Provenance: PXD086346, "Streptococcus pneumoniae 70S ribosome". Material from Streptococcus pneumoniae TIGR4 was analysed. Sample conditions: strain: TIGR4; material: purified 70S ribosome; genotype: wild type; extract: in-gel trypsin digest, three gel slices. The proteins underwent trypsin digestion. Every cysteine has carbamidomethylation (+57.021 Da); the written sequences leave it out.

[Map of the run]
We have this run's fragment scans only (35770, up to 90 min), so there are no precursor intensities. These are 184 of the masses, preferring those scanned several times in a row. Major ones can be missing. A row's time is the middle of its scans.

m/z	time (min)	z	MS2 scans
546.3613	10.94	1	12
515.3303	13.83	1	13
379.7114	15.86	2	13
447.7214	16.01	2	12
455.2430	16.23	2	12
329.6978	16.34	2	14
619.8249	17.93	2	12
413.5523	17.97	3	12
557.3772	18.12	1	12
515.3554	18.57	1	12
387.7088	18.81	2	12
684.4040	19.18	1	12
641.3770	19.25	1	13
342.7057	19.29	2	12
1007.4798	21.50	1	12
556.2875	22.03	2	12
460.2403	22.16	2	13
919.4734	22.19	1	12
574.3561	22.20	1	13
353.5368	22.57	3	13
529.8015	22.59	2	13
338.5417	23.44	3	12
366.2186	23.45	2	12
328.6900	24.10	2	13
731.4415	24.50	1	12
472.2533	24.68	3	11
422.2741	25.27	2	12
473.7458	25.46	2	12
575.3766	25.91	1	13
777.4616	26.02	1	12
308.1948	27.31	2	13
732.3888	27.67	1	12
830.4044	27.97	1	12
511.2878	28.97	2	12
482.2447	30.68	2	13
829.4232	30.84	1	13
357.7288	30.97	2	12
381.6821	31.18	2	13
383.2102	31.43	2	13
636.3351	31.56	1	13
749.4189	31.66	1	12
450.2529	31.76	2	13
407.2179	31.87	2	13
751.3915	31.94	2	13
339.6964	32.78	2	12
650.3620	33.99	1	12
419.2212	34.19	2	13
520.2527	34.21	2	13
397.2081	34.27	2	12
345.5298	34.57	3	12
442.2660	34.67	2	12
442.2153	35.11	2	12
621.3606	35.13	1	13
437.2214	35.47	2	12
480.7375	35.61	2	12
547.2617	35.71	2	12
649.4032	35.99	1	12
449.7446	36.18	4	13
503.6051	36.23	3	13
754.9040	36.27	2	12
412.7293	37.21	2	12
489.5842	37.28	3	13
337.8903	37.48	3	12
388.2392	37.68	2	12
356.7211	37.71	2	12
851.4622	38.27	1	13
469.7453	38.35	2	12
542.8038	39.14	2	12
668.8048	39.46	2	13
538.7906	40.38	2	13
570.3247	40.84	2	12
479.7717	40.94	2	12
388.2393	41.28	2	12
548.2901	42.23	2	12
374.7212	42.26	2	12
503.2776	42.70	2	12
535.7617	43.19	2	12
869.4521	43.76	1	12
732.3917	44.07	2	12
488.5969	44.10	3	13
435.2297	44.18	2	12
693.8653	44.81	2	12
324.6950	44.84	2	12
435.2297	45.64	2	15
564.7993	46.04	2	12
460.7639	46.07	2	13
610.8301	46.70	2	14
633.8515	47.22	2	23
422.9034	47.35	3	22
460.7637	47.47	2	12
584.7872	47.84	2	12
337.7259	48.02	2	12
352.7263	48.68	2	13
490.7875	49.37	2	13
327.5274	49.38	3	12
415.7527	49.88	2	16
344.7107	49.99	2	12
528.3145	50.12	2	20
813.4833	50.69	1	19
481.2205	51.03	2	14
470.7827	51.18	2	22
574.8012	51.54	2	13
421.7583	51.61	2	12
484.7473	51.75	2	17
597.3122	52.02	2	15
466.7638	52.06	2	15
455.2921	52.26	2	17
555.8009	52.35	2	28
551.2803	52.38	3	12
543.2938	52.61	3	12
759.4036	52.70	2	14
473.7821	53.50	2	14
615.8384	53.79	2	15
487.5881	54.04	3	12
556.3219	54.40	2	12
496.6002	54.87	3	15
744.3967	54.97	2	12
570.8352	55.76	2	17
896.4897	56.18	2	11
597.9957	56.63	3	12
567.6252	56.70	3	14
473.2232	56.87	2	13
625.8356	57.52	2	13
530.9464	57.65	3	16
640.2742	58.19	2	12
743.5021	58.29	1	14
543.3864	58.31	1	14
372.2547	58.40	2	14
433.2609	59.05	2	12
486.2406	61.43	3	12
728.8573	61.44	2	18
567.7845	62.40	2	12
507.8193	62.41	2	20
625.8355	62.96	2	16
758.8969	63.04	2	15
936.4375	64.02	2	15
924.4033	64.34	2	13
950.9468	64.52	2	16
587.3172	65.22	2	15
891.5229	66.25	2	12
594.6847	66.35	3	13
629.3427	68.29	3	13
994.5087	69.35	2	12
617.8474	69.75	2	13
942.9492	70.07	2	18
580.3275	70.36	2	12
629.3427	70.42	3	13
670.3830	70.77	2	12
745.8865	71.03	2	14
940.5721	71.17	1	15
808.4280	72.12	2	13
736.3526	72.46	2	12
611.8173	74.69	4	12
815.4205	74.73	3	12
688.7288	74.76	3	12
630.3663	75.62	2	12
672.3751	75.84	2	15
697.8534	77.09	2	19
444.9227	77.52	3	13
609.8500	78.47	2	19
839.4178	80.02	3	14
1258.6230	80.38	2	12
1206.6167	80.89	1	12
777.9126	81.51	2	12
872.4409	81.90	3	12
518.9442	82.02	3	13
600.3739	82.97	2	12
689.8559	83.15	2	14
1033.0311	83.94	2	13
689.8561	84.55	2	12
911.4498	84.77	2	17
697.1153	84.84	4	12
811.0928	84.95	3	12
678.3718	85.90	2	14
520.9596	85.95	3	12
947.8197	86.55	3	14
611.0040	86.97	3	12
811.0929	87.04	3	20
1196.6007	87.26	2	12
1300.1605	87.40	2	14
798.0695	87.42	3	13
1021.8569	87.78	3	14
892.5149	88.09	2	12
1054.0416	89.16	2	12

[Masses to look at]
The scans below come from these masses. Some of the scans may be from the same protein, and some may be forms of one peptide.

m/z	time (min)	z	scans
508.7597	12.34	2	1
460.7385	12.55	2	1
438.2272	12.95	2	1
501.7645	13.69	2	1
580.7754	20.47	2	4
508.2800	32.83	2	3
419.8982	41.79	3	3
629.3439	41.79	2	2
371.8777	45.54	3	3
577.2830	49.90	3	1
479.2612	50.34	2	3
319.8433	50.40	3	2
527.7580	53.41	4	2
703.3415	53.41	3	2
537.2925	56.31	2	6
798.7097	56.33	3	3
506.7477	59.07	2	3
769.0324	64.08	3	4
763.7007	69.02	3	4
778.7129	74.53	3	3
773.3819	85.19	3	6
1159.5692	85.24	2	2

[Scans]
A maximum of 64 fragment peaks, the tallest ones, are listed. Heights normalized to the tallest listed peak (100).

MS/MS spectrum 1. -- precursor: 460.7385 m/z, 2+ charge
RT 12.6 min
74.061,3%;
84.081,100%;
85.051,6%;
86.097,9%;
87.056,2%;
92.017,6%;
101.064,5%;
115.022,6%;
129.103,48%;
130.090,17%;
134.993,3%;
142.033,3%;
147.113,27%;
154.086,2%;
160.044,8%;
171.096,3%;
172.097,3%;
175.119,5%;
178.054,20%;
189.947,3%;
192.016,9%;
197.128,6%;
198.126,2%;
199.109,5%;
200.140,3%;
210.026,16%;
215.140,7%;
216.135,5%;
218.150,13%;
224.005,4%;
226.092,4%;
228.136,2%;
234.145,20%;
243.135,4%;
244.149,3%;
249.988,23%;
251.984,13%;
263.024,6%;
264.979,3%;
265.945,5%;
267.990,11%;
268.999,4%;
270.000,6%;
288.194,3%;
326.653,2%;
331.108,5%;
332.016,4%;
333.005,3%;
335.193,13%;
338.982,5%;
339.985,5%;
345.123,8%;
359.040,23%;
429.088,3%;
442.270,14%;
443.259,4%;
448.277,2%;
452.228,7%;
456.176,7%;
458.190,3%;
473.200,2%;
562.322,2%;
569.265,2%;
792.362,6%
Proposed peptides:
* KDDNLTSK: 0.99
Peak identities: 74.061 Imm-T, 84.081 Imm-K-17, 86.097 Imm-L/I, 87.056 Imm-N, 129.103 y1-18, 147.113 y1, 216.135 a2, 234.145 y2, 335.193 y3, 448.277 y4, 452.228 prec-17^2+, 456.176 b4-17, 473.200 b4, 562.322 y5

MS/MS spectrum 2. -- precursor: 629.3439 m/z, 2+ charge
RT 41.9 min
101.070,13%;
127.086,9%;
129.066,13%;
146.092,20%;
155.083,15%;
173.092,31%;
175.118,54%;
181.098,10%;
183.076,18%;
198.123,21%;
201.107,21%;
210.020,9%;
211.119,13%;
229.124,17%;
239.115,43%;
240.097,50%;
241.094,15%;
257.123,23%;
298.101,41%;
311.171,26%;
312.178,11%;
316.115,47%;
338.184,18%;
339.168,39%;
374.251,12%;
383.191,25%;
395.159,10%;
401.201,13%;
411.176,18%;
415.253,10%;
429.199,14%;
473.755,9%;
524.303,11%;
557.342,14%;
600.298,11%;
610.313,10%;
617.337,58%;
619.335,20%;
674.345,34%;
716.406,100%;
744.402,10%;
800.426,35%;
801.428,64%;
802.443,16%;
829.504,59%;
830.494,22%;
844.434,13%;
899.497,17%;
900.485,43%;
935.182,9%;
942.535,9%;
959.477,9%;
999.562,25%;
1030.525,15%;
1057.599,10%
Proposed peptides:
* EADLLVNEAKR: 0.99
Peak identities: 173.092 a2, 175.118 y1, 183.076 b2-18, 298.101 b3-18, 316.115 b3, 374.251 y3, 401.201 a4, 415.253 y7^2+, 429.199 b4, 617.337 y5, 716.406 y6, 1057.599 y9

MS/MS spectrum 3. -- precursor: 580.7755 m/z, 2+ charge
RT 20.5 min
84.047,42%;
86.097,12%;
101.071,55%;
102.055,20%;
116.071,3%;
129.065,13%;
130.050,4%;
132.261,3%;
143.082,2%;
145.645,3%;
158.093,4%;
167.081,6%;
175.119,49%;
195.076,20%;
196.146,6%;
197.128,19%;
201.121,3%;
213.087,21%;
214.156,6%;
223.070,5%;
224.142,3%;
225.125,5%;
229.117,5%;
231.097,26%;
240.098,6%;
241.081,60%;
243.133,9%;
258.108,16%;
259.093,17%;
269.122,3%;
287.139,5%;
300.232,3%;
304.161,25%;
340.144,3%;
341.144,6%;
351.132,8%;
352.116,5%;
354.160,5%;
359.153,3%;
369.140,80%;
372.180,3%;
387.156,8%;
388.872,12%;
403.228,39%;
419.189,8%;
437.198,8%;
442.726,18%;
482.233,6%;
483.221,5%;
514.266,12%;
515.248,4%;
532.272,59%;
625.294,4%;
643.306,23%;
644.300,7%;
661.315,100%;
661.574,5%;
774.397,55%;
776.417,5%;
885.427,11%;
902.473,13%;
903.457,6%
Proposed peptides:
* EEQLEEVER: 0.99
Peak identities: 86.097 Imm-L/I, 101.071 Imm-Q, 102.055 a1, 158.093 y1-17, 175.119 y1, 201.121 EV-28 internal, 225.125 LE-18 internal, 229.117 EV internal, 231.097 a2, 240.098 EQ-18 internal, 241.081 b2-18, 243.133 LE internal, 258.108 EQ internal, 259.093 b2, 287.139 y2-17, 304.161 y2, 359.153 a3, 369.140 b3-18, 387.156 b3, 403.228 y3, 442.726 y7-18^2+, 514.266 y4-18, 515.248 y4-17, 532.272 y4, 643.306 y5-18, 661.315 y5, 774.397 y6, 885.427 y7-17

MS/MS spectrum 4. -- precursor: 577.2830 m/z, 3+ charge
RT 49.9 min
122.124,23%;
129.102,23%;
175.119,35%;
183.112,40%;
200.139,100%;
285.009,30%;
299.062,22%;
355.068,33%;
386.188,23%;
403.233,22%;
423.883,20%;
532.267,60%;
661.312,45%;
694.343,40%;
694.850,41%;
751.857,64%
Against scan 3, this peptide measures about 569.29 Da heavier. Shared peaks include that scan's y1, y3, y4 and y5.
Proposed peptides:
* NLDAREEQLEEVER: 0.90
Peak identities: 175.119 y1, 200.139 a2, 403.233 y3, 532.267 y4, 661.312 y5, 694.343 y11^2+, 694.850 y11^2+ isotope, 751.857 y12^2+

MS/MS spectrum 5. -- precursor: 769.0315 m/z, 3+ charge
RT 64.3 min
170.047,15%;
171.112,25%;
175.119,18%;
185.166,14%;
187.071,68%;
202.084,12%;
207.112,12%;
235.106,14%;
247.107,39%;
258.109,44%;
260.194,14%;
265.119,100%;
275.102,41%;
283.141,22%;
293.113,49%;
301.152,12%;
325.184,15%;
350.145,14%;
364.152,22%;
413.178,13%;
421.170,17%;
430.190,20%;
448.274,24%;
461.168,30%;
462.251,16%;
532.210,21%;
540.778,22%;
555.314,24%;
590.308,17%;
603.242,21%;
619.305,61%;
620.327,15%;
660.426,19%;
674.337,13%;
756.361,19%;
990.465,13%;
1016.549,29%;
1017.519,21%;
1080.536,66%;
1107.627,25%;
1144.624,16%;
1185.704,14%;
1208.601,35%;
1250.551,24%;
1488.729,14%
Proposed peptides:
* EYGEAAAYEIGAPNLHPDLM(+15.99)K: 0.90
Peak identities: 171.112 IG internal, 187.071 GE internal, 207.112 AY-28 internal, 235.106 AY internal, 265.119 a2, 275.102 b2-18, 293.113 b2, 301.152 y5-18^2+, 325.184 PNL internal, 350.145 HPD internal, 421.170 YGEA internal, 461.168 b4-18, 532.210 b5-18, 540.778 y9^2+, 603.242 b6-18, 619.305 y5, 756.361 y6, 1016.549 y9-64, 1080.536 y9, 1208.601 y11

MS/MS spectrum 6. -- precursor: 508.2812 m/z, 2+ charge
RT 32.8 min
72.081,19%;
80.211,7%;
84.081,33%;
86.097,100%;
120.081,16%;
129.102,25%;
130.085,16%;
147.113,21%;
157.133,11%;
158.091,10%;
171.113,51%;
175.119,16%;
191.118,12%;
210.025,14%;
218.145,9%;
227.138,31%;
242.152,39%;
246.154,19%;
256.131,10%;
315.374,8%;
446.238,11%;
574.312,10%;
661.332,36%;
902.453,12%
Proposed peptides:
* IGALSQAEAR: 0.99
Peak identities: 86.097 Imm-L/I, 158.091 y1-17, 171.113 b2, 175.119 y1, 242.152 b3, 246.154 y2, 446.238 y4, 661.332 y6, 902.453 y9

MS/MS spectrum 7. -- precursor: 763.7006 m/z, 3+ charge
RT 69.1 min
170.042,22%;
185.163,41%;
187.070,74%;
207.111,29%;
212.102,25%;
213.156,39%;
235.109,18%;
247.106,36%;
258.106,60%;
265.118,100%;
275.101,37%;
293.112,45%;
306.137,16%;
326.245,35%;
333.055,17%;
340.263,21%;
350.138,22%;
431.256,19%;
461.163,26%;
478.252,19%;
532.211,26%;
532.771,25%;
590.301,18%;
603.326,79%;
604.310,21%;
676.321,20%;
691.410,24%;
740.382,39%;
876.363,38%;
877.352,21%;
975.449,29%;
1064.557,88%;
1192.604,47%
Compared with scan 5, this peptide measures about 15.99 Da lighter. The peaks in common include scan 5's b2. Moved by the same mass, divided by the ion's charge: scan 5's y5 to 603.326, y6 to 740.382, y9 to 1064.557, y9^2+ to 532.771, y11 to 1192.604.
Proposed peptides:
* EYGEAAAYEIGAPNLHPDLMK: 0.90
Peak identities: 187.070 GE internal, 212.102 PN internal, 235.109 AY internal, 258.106 GEA internal, 265.118 a2, 275.101 b2-18, 293.112 b2, 350.138 b3, 461.163 b4-18, 532.211 b5-18, 532.771 y9^2+, 603.326 y5, 740.382 y6, 1064.557 y9, 1192.604 y11

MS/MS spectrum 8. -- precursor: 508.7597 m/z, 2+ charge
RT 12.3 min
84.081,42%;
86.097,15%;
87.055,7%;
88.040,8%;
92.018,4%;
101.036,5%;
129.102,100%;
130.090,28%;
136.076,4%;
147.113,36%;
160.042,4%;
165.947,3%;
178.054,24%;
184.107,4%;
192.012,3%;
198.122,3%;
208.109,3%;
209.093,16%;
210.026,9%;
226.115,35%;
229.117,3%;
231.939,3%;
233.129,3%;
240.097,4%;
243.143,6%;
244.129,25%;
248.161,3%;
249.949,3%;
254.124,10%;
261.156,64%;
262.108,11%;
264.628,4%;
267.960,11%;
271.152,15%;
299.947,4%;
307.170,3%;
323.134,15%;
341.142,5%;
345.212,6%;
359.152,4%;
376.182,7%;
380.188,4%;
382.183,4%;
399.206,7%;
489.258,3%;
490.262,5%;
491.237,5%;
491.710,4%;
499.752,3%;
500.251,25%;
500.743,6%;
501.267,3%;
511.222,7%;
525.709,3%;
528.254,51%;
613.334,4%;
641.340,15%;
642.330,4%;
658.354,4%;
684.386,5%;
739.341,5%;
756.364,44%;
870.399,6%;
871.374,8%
Proposed peptides:
* NRQEIDNK: 0.99
Peak identities: 84.081 Imm-K-17, 86.097 Imm-L/I, 87.055 a1, 88.040 Imm-D, 129.102 y1-18, 147.113 y1, 229.117 ID internal, 244.129 y2-17, 254.124 b2-17, 261.156 y2, 264.628 b4^2+, 271.152 b2, 359.152 y3-17, 376.182 y3, 382.183 b3-17, 399.206 b3, 499.752 prec-18^2+, 500.251 prec-17^2+, 511.222 b4-17, 528.254 b4, 641.340 b5, 739.341 b6-17, 756.364 b6, 870.399 b7

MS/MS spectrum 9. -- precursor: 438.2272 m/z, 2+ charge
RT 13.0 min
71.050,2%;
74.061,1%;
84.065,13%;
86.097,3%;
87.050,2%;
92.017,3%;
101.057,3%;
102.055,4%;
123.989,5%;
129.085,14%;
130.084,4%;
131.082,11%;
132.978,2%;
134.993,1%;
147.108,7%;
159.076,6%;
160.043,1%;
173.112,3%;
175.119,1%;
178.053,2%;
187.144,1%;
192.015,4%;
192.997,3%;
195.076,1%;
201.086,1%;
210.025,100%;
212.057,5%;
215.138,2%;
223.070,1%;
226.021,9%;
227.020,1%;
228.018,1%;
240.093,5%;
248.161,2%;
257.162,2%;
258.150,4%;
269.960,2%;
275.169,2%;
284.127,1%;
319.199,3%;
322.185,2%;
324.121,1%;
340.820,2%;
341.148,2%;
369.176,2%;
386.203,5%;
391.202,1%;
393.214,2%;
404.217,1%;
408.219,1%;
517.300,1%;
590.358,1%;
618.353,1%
Proposed peptides:
* EQTLEQK: 0.90
Peak identities: 74.061 Imm-T, 86.097 Imm-L/I, 102.055 a1, 130.084 y1-17, 240.093 b2-18, 257.162 y2-18, 275.169 y2, 341.148 b3-18, 386.203 y3-18, 404.217 y3, 517.300 y4, 618.353 y5

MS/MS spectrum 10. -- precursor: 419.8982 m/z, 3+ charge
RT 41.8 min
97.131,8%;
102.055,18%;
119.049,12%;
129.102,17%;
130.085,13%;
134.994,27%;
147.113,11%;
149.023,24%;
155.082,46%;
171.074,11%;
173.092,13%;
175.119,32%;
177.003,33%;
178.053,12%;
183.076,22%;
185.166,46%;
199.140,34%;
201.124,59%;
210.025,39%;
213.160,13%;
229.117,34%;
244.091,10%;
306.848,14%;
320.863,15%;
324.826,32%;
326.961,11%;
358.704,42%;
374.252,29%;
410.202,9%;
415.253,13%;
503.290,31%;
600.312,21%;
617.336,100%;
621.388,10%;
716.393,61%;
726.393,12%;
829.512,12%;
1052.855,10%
The same neutral mass as scan 2, at another charge and at about the same time. Shared peaks include that scan's y1, y3, y5, y6 and y7^2+.
Proposed peptides:
* EADLLVNEAKR: 0.99
Peak identities: 102.055 a1, 173.092 a2, 175.119 y1, 183.076 b2-18, 358.704 y6^2+, 374.252 y3, 415.253 y7^2+, 503.290 y4, 600.312 y5-17, 617.336 y5, 716.393 y6

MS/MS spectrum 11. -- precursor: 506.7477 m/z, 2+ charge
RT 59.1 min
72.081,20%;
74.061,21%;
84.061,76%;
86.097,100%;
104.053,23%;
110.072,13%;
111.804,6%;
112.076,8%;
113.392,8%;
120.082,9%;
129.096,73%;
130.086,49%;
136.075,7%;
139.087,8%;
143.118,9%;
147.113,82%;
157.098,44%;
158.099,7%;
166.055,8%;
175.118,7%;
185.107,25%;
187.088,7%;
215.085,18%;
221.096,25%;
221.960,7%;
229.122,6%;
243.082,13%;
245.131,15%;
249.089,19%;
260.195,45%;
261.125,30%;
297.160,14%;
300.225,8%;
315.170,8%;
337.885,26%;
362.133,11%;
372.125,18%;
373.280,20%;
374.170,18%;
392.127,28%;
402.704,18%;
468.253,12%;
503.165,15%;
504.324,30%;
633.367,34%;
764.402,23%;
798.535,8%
Proposed peptides:
* M(+15.99)TMEMLLK: 0.98
Peak identities: 74.061 Imm-T, 86.097 Imm-L/I, 104.053 Imm-M, 130.086 y1-17, 147.113 y1, 221.096 a2, 245.131 ML internal, 249.089 b2, 260.195 y2, 373.280 y3, 392.127 MEM internal, 504.324 y4, 633.367 y5, 764.402 y6

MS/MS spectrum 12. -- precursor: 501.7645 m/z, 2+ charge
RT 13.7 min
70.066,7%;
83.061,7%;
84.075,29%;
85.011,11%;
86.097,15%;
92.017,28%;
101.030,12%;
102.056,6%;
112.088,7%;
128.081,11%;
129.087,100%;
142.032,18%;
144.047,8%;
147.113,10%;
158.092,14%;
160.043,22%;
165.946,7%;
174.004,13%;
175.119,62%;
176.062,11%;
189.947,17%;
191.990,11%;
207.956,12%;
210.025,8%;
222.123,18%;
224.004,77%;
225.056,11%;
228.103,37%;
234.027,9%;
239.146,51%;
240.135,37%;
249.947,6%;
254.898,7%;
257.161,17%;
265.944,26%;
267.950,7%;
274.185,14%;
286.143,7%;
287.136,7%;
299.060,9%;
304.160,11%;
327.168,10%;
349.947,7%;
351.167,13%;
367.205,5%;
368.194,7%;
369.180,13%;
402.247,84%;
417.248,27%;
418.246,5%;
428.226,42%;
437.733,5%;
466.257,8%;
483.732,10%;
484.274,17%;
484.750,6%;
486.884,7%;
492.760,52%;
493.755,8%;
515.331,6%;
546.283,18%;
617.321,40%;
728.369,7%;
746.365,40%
Proposed peptides:
* QKEAELER: 0.99
Peak identities: 86.097 Imm-L/I, 102.056 Imm-E, 112.088 Imm-R-17, 158.092 y1-17, 175.119 y1, 239.146 b2-18, 240.135 b2-17, 257.161 b2, 287.136 y2-17, 304.160 y2, 368.194 b3-18, 369.180 b3-17, 417.248 y3, 437.733 y7^2+, 492.760 prec-18^2+, 546.283 y4, 617.321 y5, 728.369 y6-18, 746.365 y6

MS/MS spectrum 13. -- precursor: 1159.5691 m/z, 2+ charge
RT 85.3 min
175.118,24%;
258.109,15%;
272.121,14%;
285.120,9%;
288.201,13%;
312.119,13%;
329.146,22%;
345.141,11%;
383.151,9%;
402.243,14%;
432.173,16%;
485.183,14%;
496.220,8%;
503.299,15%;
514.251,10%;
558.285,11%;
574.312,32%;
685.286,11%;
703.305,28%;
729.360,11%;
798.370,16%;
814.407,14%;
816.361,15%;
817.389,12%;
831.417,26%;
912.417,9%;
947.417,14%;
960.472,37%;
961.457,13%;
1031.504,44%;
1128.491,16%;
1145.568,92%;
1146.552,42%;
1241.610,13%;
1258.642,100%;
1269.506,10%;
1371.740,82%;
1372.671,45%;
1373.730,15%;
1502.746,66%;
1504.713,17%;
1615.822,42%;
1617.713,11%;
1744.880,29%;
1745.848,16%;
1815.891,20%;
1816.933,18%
Proposed peptides:
* SSQEAAELMLLNAEQEATNLR: 0.99
Peak identities: 175.118 y1, 258.109 QE internal, 272.121 EAA internal, 285.120 b3-18, 288.201 y2, 329.146 QEA internal, 345.141 SQE internal, 402.243 y3, 432.173 b4, 503.299 y4, 685.286 b7-18, 798.370 b8-18, 814.407 y7-17, 816.361 b8, 831.417 y7, 947.417 b9, 960.472 y8, 1031.504 y9, 1145.568 y10, 1241.610 y11-17, 1258.642 y11, 1371.740 y12, 1502.746 y13, 1615.822 y14, 1744.880 y15, 1815.891 y16

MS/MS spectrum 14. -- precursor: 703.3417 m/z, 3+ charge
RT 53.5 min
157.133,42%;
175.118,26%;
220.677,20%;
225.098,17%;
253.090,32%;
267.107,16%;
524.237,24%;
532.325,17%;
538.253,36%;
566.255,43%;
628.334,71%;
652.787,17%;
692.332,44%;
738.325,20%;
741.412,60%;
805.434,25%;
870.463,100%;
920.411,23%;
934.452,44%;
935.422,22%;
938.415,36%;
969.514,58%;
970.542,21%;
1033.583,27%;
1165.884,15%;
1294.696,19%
Proposed peptides:
* AIDHEVEGSHVEIGM(+15.99)ELAR: 0.90
Peak identities: 157.133 a2, 175.118 y1, 538.253 b10^2+, 566.255 b5, 628.334 y6-64, 692.332 y6, 805.434 y7, 870.463 y8-64, 920.411 b9-18, 934.452 y8, 938.415 b9

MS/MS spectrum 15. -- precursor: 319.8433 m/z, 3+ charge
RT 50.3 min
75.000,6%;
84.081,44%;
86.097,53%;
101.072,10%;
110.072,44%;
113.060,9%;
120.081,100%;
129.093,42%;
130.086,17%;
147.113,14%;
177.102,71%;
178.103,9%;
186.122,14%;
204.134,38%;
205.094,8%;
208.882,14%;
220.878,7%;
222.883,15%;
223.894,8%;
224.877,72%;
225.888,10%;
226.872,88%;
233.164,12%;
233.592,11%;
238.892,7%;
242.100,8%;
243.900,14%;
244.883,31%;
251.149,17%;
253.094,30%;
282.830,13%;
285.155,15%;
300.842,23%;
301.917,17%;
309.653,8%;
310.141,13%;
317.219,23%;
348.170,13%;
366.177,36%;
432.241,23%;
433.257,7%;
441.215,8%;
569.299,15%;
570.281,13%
Proposed peptides:
* AGFLHDIGK: 0.99
Peak identities: 84.081 Imm-K-17, 86.097 Imm-L/I, 101.072 a2, 110.072 Imm-H, 120.081 Imm-F, 130.086 y1-17, 147.113 y1, 186.122 y2-18, 204.134 y2, 285.155 y5^2+, 317.219 y3, 366.177 LHD internal, 432.241 y4, 569.299 y5

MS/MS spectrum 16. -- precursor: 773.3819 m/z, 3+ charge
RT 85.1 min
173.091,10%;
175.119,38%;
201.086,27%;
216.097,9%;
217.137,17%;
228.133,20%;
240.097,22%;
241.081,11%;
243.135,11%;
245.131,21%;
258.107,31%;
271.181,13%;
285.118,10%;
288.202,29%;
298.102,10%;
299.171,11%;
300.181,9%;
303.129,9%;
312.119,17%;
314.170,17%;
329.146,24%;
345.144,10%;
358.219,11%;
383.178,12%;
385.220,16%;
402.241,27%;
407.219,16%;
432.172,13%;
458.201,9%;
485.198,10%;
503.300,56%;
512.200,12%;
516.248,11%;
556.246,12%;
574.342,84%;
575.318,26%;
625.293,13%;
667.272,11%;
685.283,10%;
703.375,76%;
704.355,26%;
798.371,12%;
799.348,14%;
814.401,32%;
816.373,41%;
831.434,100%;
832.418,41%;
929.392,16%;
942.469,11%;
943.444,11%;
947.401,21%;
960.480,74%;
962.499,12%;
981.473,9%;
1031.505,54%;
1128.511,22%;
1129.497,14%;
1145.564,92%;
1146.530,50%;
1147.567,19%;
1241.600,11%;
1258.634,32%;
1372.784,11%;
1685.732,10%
Same neutral mass as scan 13, at another charge and at about the same time. Recurring here: scan 13's y2, y3, y4, y7, y8, y9, y10 and y11.
Proposed peptides:
* SSQEAAELMLLNAEQEATNLR: 0.99
Peak identities: 173.091 AT internal, 175.119 y1, 201.086 EA internal, 216.097 SQ internal, 217.137 LM-28 internal, 228.133 LN internal, 240.097 QE-18 internal, 243.135 EL internal, 245.131 LM internal, 258.107 QE internal, 271.181 y2-17, 285.118 b3-18, 288.202 y2, 299.171 LNA internal, 303.129 b3, 314.170 AEL internal, 329.146 QEA internal, 385.220 y3-17, 402.241 y3, 407.219 y7-18^2+, 432.172 b4, 485.198 b5-18, 503.300 y4, 556.246 b6-18, 574.342 y5, 685.283 b7-18, 703.375 y6, 798.371 b8-18, 799.348 b8-17, 814.401 y7-17, 816.373 b8, 831.434 y7, 929.392 b9-18, 942.469 y8-18, 943.444 y8-17, 947.401 b9, 960.480 y8, 1031.505 y9, 1128.511 y10-17, 1145.564 y10, 1241.600 y11-17, 1258.634 y11

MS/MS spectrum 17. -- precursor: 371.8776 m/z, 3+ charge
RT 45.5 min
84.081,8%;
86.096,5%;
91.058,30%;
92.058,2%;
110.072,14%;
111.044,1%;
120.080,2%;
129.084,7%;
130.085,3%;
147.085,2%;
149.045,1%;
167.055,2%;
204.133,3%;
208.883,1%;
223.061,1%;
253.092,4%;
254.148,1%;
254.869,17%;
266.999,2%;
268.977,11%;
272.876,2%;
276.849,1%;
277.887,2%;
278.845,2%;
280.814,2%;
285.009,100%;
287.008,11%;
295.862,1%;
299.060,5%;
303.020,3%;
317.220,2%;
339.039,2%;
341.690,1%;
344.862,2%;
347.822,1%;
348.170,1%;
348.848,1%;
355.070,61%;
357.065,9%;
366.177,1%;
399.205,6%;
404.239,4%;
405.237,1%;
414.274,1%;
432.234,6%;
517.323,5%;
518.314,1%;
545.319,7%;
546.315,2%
Proposed peptides:
* RAGFLHDIGK: 0.90
Peak identities: 84.081 Imm-K-17, 86.096 Imm-L/I, 110.072 Imm-H, 120.080 Imm-F, 130.085 y1-17, 204.133 y2, 317.220 y3, 341.690 b6^2+, 399.205 b7^2+, 404.239 a4, 432.234 b4, 517.323 a5, 545.319 b5

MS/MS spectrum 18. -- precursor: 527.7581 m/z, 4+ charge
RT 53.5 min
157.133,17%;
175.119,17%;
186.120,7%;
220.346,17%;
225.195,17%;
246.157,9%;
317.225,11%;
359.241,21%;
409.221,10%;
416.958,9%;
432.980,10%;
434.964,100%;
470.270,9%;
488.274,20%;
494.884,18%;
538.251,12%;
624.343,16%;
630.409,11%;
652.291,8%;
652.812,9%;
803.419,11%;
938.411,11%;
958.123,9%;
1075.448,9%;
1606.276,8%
Same neutral mass as scan 14, in a different charge state and at about the same time. Shared peaks include scan 14's b9, b10^2+ and y1.
Proposed peptides:
* AIDHEVEGSHVEIGM(+15.99)ELAR: 0.90
Peak identities: 157.133 a2, 175.119 y1, 246.157 y2, 359.241 y3, 470.270 y4-18, 488.274 y4, 538.251 b10^2+, 652.291 b12^2+, 938.411 b9

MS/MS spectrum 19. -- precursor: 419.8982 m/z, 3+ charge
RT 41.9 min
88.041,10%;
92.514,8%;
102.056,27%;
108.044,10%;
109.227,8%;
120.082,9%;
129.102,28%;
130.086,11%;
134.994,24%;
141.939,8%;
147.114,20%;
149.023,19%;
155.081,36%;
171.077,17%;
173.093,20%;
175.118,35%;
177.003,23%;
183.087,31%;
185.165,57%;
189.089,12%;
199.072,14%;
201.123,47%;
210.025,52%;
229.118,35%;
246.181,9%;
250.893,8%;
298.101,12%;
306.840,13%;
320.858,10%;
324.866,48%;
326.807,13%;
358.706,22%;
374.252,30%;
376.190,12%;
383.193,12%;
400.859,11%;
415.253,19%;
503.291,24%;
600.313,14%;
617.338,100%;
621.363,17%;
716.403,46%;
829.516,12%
The same precursor as scan 10 and at about the same time. Recurring here: scan 10's y1, y3, y4, y5, y6, y6^2+ and y7^2+.
Proposed peptides:
* EADLLVNEAKR: 0.99
Peak identities: 88.041 Imm-D, 102.056 a1, 173.093 a2, 175.118 y1, 298.101 b3-18, 358.706 y6^2+, 374.252 y3, 415.253 y7^2+, 503.291 y4, 600.313 y5-17, 617.338 y5, 716.403 y6

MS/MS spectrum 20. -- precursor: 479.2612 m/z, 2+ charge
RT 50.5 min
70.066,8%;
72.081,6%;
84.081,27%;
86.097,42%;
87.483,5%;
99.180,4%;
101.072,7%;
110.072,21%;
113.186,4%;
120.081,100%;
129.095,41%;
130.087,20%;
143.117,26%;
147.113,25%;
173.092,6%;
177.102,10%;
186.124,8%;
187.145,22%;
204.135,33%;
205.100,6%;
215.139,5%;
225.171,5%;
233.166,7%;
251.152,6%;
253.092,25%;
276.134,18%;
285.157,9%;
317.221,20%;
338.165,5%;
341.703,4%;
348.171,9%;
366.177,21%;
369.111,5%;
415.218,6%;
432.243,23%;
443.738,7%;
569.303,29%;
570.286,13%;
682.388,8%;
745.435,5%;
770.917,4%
Same neutral mass as scan 15, in a different charge state and at about the same time. The peaks in common include that scan's y1, y2, y3, y4, y5 and y5^2+.
Proposed peptides:
* AGFLHDIGK: 0.99
Peak identities: 84.081 Imm-K-17, 86.097 Imm-L/I, 101.072 a2, 110.072 Imm-H, 120.081 Imm-F, 130.087 y1-17, 147.113 y1, 186.124 y2-18, 204.135 y2, 251.152 LH internal, 253.092 HD internal, 276.134 b3, 285.157 y5^2+, 317.221 y3, 341.703 y6^2+, 366.177 LHD internal, 415.218 y4-17, 432.243 y4, 443.738 y8^2+, 569.303 y5, 682.388 y6

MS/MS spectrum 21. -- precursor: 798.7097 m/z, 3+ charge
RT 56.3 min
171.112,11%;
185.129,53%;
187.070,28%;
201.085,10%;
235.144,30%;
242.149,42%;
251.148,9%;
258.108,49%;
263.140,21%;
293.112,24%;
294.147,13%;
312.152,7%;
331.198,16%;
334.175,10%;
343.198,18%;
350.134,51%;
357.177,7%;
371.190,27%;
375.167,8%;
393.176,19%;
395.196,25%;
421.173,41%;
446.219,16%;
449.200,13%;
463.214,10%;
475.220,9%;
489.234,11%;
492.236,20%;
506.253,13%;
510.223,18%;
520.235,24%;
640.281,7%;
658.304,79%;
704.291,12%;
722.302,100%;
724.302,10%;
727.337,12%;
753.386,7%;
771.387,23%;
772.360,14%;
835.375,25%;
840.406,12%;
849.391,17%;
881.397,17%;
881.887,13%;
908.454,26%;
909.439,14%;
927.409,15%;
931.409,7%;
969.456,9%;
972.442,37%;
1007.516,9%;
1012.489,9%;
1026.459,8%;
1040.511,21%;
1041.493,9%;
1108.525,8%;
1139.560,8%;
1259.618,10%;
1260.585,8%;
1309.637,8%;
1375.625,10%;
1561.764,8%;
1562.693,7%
Proposed peptides:
* IAGEYVAESTNSTVHLPDDTM(+15.99)K: 0.99
Peak identities: 185.129 b2, 242.149 b3, 258.108 AGE internal, 294.147 y2, 331.198 y3-64, 334.175 YVA internal, 343.198 a4, 350.134 GEY internal, 371.190 b4, 395.196 y3, 421.173 AGEY internal, 446.219 y4-64, 449.200 GEYV internal, 463.214 EYVA internal, 510.223 y4, 658.304 y6-64, 704.291 y6-18, 722.302 y6, 771.387 y7-64, 772.360 y14-18^2+, 835.375 y7, 881.397 y16^2+, 972.442 y8, 1007.516 y9-64, 1259.618 y11, 1309.637 y12-64

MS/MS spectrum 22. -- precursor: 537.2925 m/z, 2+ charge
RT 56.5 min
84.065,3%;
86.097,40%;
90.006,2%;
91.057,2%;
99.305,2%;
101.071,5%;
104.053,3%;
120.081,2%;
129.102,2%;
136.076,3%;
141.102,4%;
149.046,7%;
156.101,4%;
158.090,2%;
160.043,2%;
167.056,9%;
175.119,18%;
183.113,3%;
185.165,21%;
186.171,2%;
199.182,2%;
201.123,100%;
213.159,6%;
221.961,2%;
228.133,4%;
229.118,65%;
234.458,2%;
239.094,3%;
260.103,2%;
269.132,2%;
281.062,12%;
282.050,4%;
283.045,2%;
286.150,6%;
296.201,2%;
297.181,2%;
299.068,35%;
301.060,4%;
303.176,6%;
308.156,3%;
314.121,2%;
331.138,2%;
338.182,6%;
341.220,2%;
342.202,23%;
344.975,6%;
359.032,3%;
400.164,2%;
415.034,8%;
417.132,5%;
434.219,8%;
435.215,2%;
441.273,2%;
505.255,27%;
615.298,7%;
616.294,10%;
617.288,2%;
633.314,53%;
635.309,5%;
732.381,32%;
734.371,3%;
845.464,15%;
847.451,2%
Proposed peptides:
* DILVQAMQR: 0.99
Peak identities: 86.097 Imm-L/I, 101.071 Imm-Q, 104.053 Imm-M, 158.090 y1-17, 175.119 y1, 185.165 LV-28 internal, 201.123 a2, 213.159 LV internal, 228.133 VQ internal, 229.118 b2, 286.150 y2-17, 303.176 y2, 341.220 LVQ internal, 342.202 b3, 434.219 y3, 441.273 b4, 505.255 y4, 633.314 y5, 732.381 y6, 845.464 y7

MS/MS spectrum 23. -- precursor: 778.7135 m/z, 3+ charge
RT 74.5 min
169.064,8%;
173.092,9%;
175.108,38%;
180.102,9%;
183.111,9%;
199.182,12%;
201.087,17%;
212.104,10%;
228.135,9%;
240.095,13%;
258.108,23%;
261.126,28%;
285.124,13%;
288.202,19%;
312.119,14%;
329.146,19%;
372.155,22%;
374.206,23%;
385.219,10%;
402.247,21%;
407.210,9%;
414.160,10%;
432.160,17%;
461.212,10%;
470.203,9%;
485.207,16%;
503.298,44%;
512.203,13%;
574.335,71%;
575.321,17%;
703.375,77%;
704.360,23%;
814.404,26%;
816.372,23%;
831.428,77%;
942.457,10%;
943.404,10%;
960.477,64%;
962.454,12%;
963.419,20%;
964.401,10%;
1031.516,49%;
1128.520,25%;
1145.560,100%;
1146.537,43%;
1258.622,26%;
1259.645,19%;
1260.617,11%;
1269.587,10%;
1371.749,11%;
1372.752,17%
Compared with scan 16, this peptide measures about 15.99 Da heavier. The peaks in common include that scan's y4, y5, y6, y7, y8, y9, y10 and y11.
Proposed peptides:
* SSQEAAELM(+15.99)LLNAEQEATNLR: 0.99
Peak identities: 173.092 AT internal, 201.087 EA internal, 228.135 LN internal, 258.108 QE internal, 261.126 LM(+15.99) internal, 285.124 b3-18, 288.202 y2, 329.146 QEA internal, 385.219 y3-17, 402.247 y3, 407.210 y7-18^2+, 414.160 b4-18, 485.207 b5-18, 503.298 y4, 574.335 y5, 703.375 y6, 814.404 y7-17, 816.372 b8, 831.428 y7, 942.457 y8-18, 960.477 y8, 963.419 b9, 1031.516 y9, 1128.520 y10-17, 1145.560 y10, 1258.622 y11, 1371.749 y12, 1372.752 y12 isotope

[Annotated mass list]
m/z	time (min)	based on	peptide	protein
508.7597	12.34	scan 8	NRQEIDNK	rny
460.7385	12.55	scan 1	KDDNLTSK	rny
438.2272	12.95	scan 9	EQTLEQK	rny
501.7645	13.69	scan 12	QKEAELER	rny
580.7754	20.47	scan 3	EEQLEEVER	rny
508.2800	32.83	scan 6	IGALSQAEAR	rny
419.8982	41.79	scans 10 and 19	EADLLVNEAKR	rny
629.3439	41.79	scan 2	EADLLVNEAKR	rny
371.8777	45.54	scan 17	RAGFLHDIGK	rny
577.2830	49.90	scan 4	NLDAREEQLEEVER	rny
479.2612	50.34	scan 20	AGFLHDIGK	rny
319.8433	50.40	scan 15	AGFLHDIGK	rny
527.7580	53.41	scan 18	AIDHEVEGSHVEIGM(+15.99)ELAR	rny
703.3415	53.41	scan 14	AIDHEVEGSHVEIGM(+15.99)ELAR	rny
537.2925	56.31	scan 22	DILVQAMQR	rny
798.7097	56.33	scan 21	IAGEYVAESTNSTVHLPDDTM(+15.99)K	rny
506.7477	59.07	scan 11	M(+15.99)TMEMLLK	rny
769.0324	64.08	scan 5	EYGEAAAYEIGAPNLHPDLM(+15.99)K	rny
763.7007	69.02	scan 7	EYGEAAAYEIGAPNLHPDLMK	rny
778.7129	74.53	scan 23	SSQEAAELM(+15.99)LLNAEQEATNLR	rny
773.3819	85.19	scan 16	SSQEAAELMLLNAEQEATNLR	rny
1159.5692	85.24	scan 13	SSQEAAELMLLNAEQEATNLR	rny

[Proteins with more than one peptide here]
- Scans 1, 2, 3, 4, 5, 6, 7, 8, 9, 10, 11, 12, 13, 14, 15, 16, 17, 18, 19, 20, 21, 22 and 23: 16 peptides of Ribonuclease Y (rny, P67282). These scans cover residues 27-47, 53-63, 115-129, 139-170, 206-236, 282-289, 305-312, 315-335 and 377-405 of its 534 residues.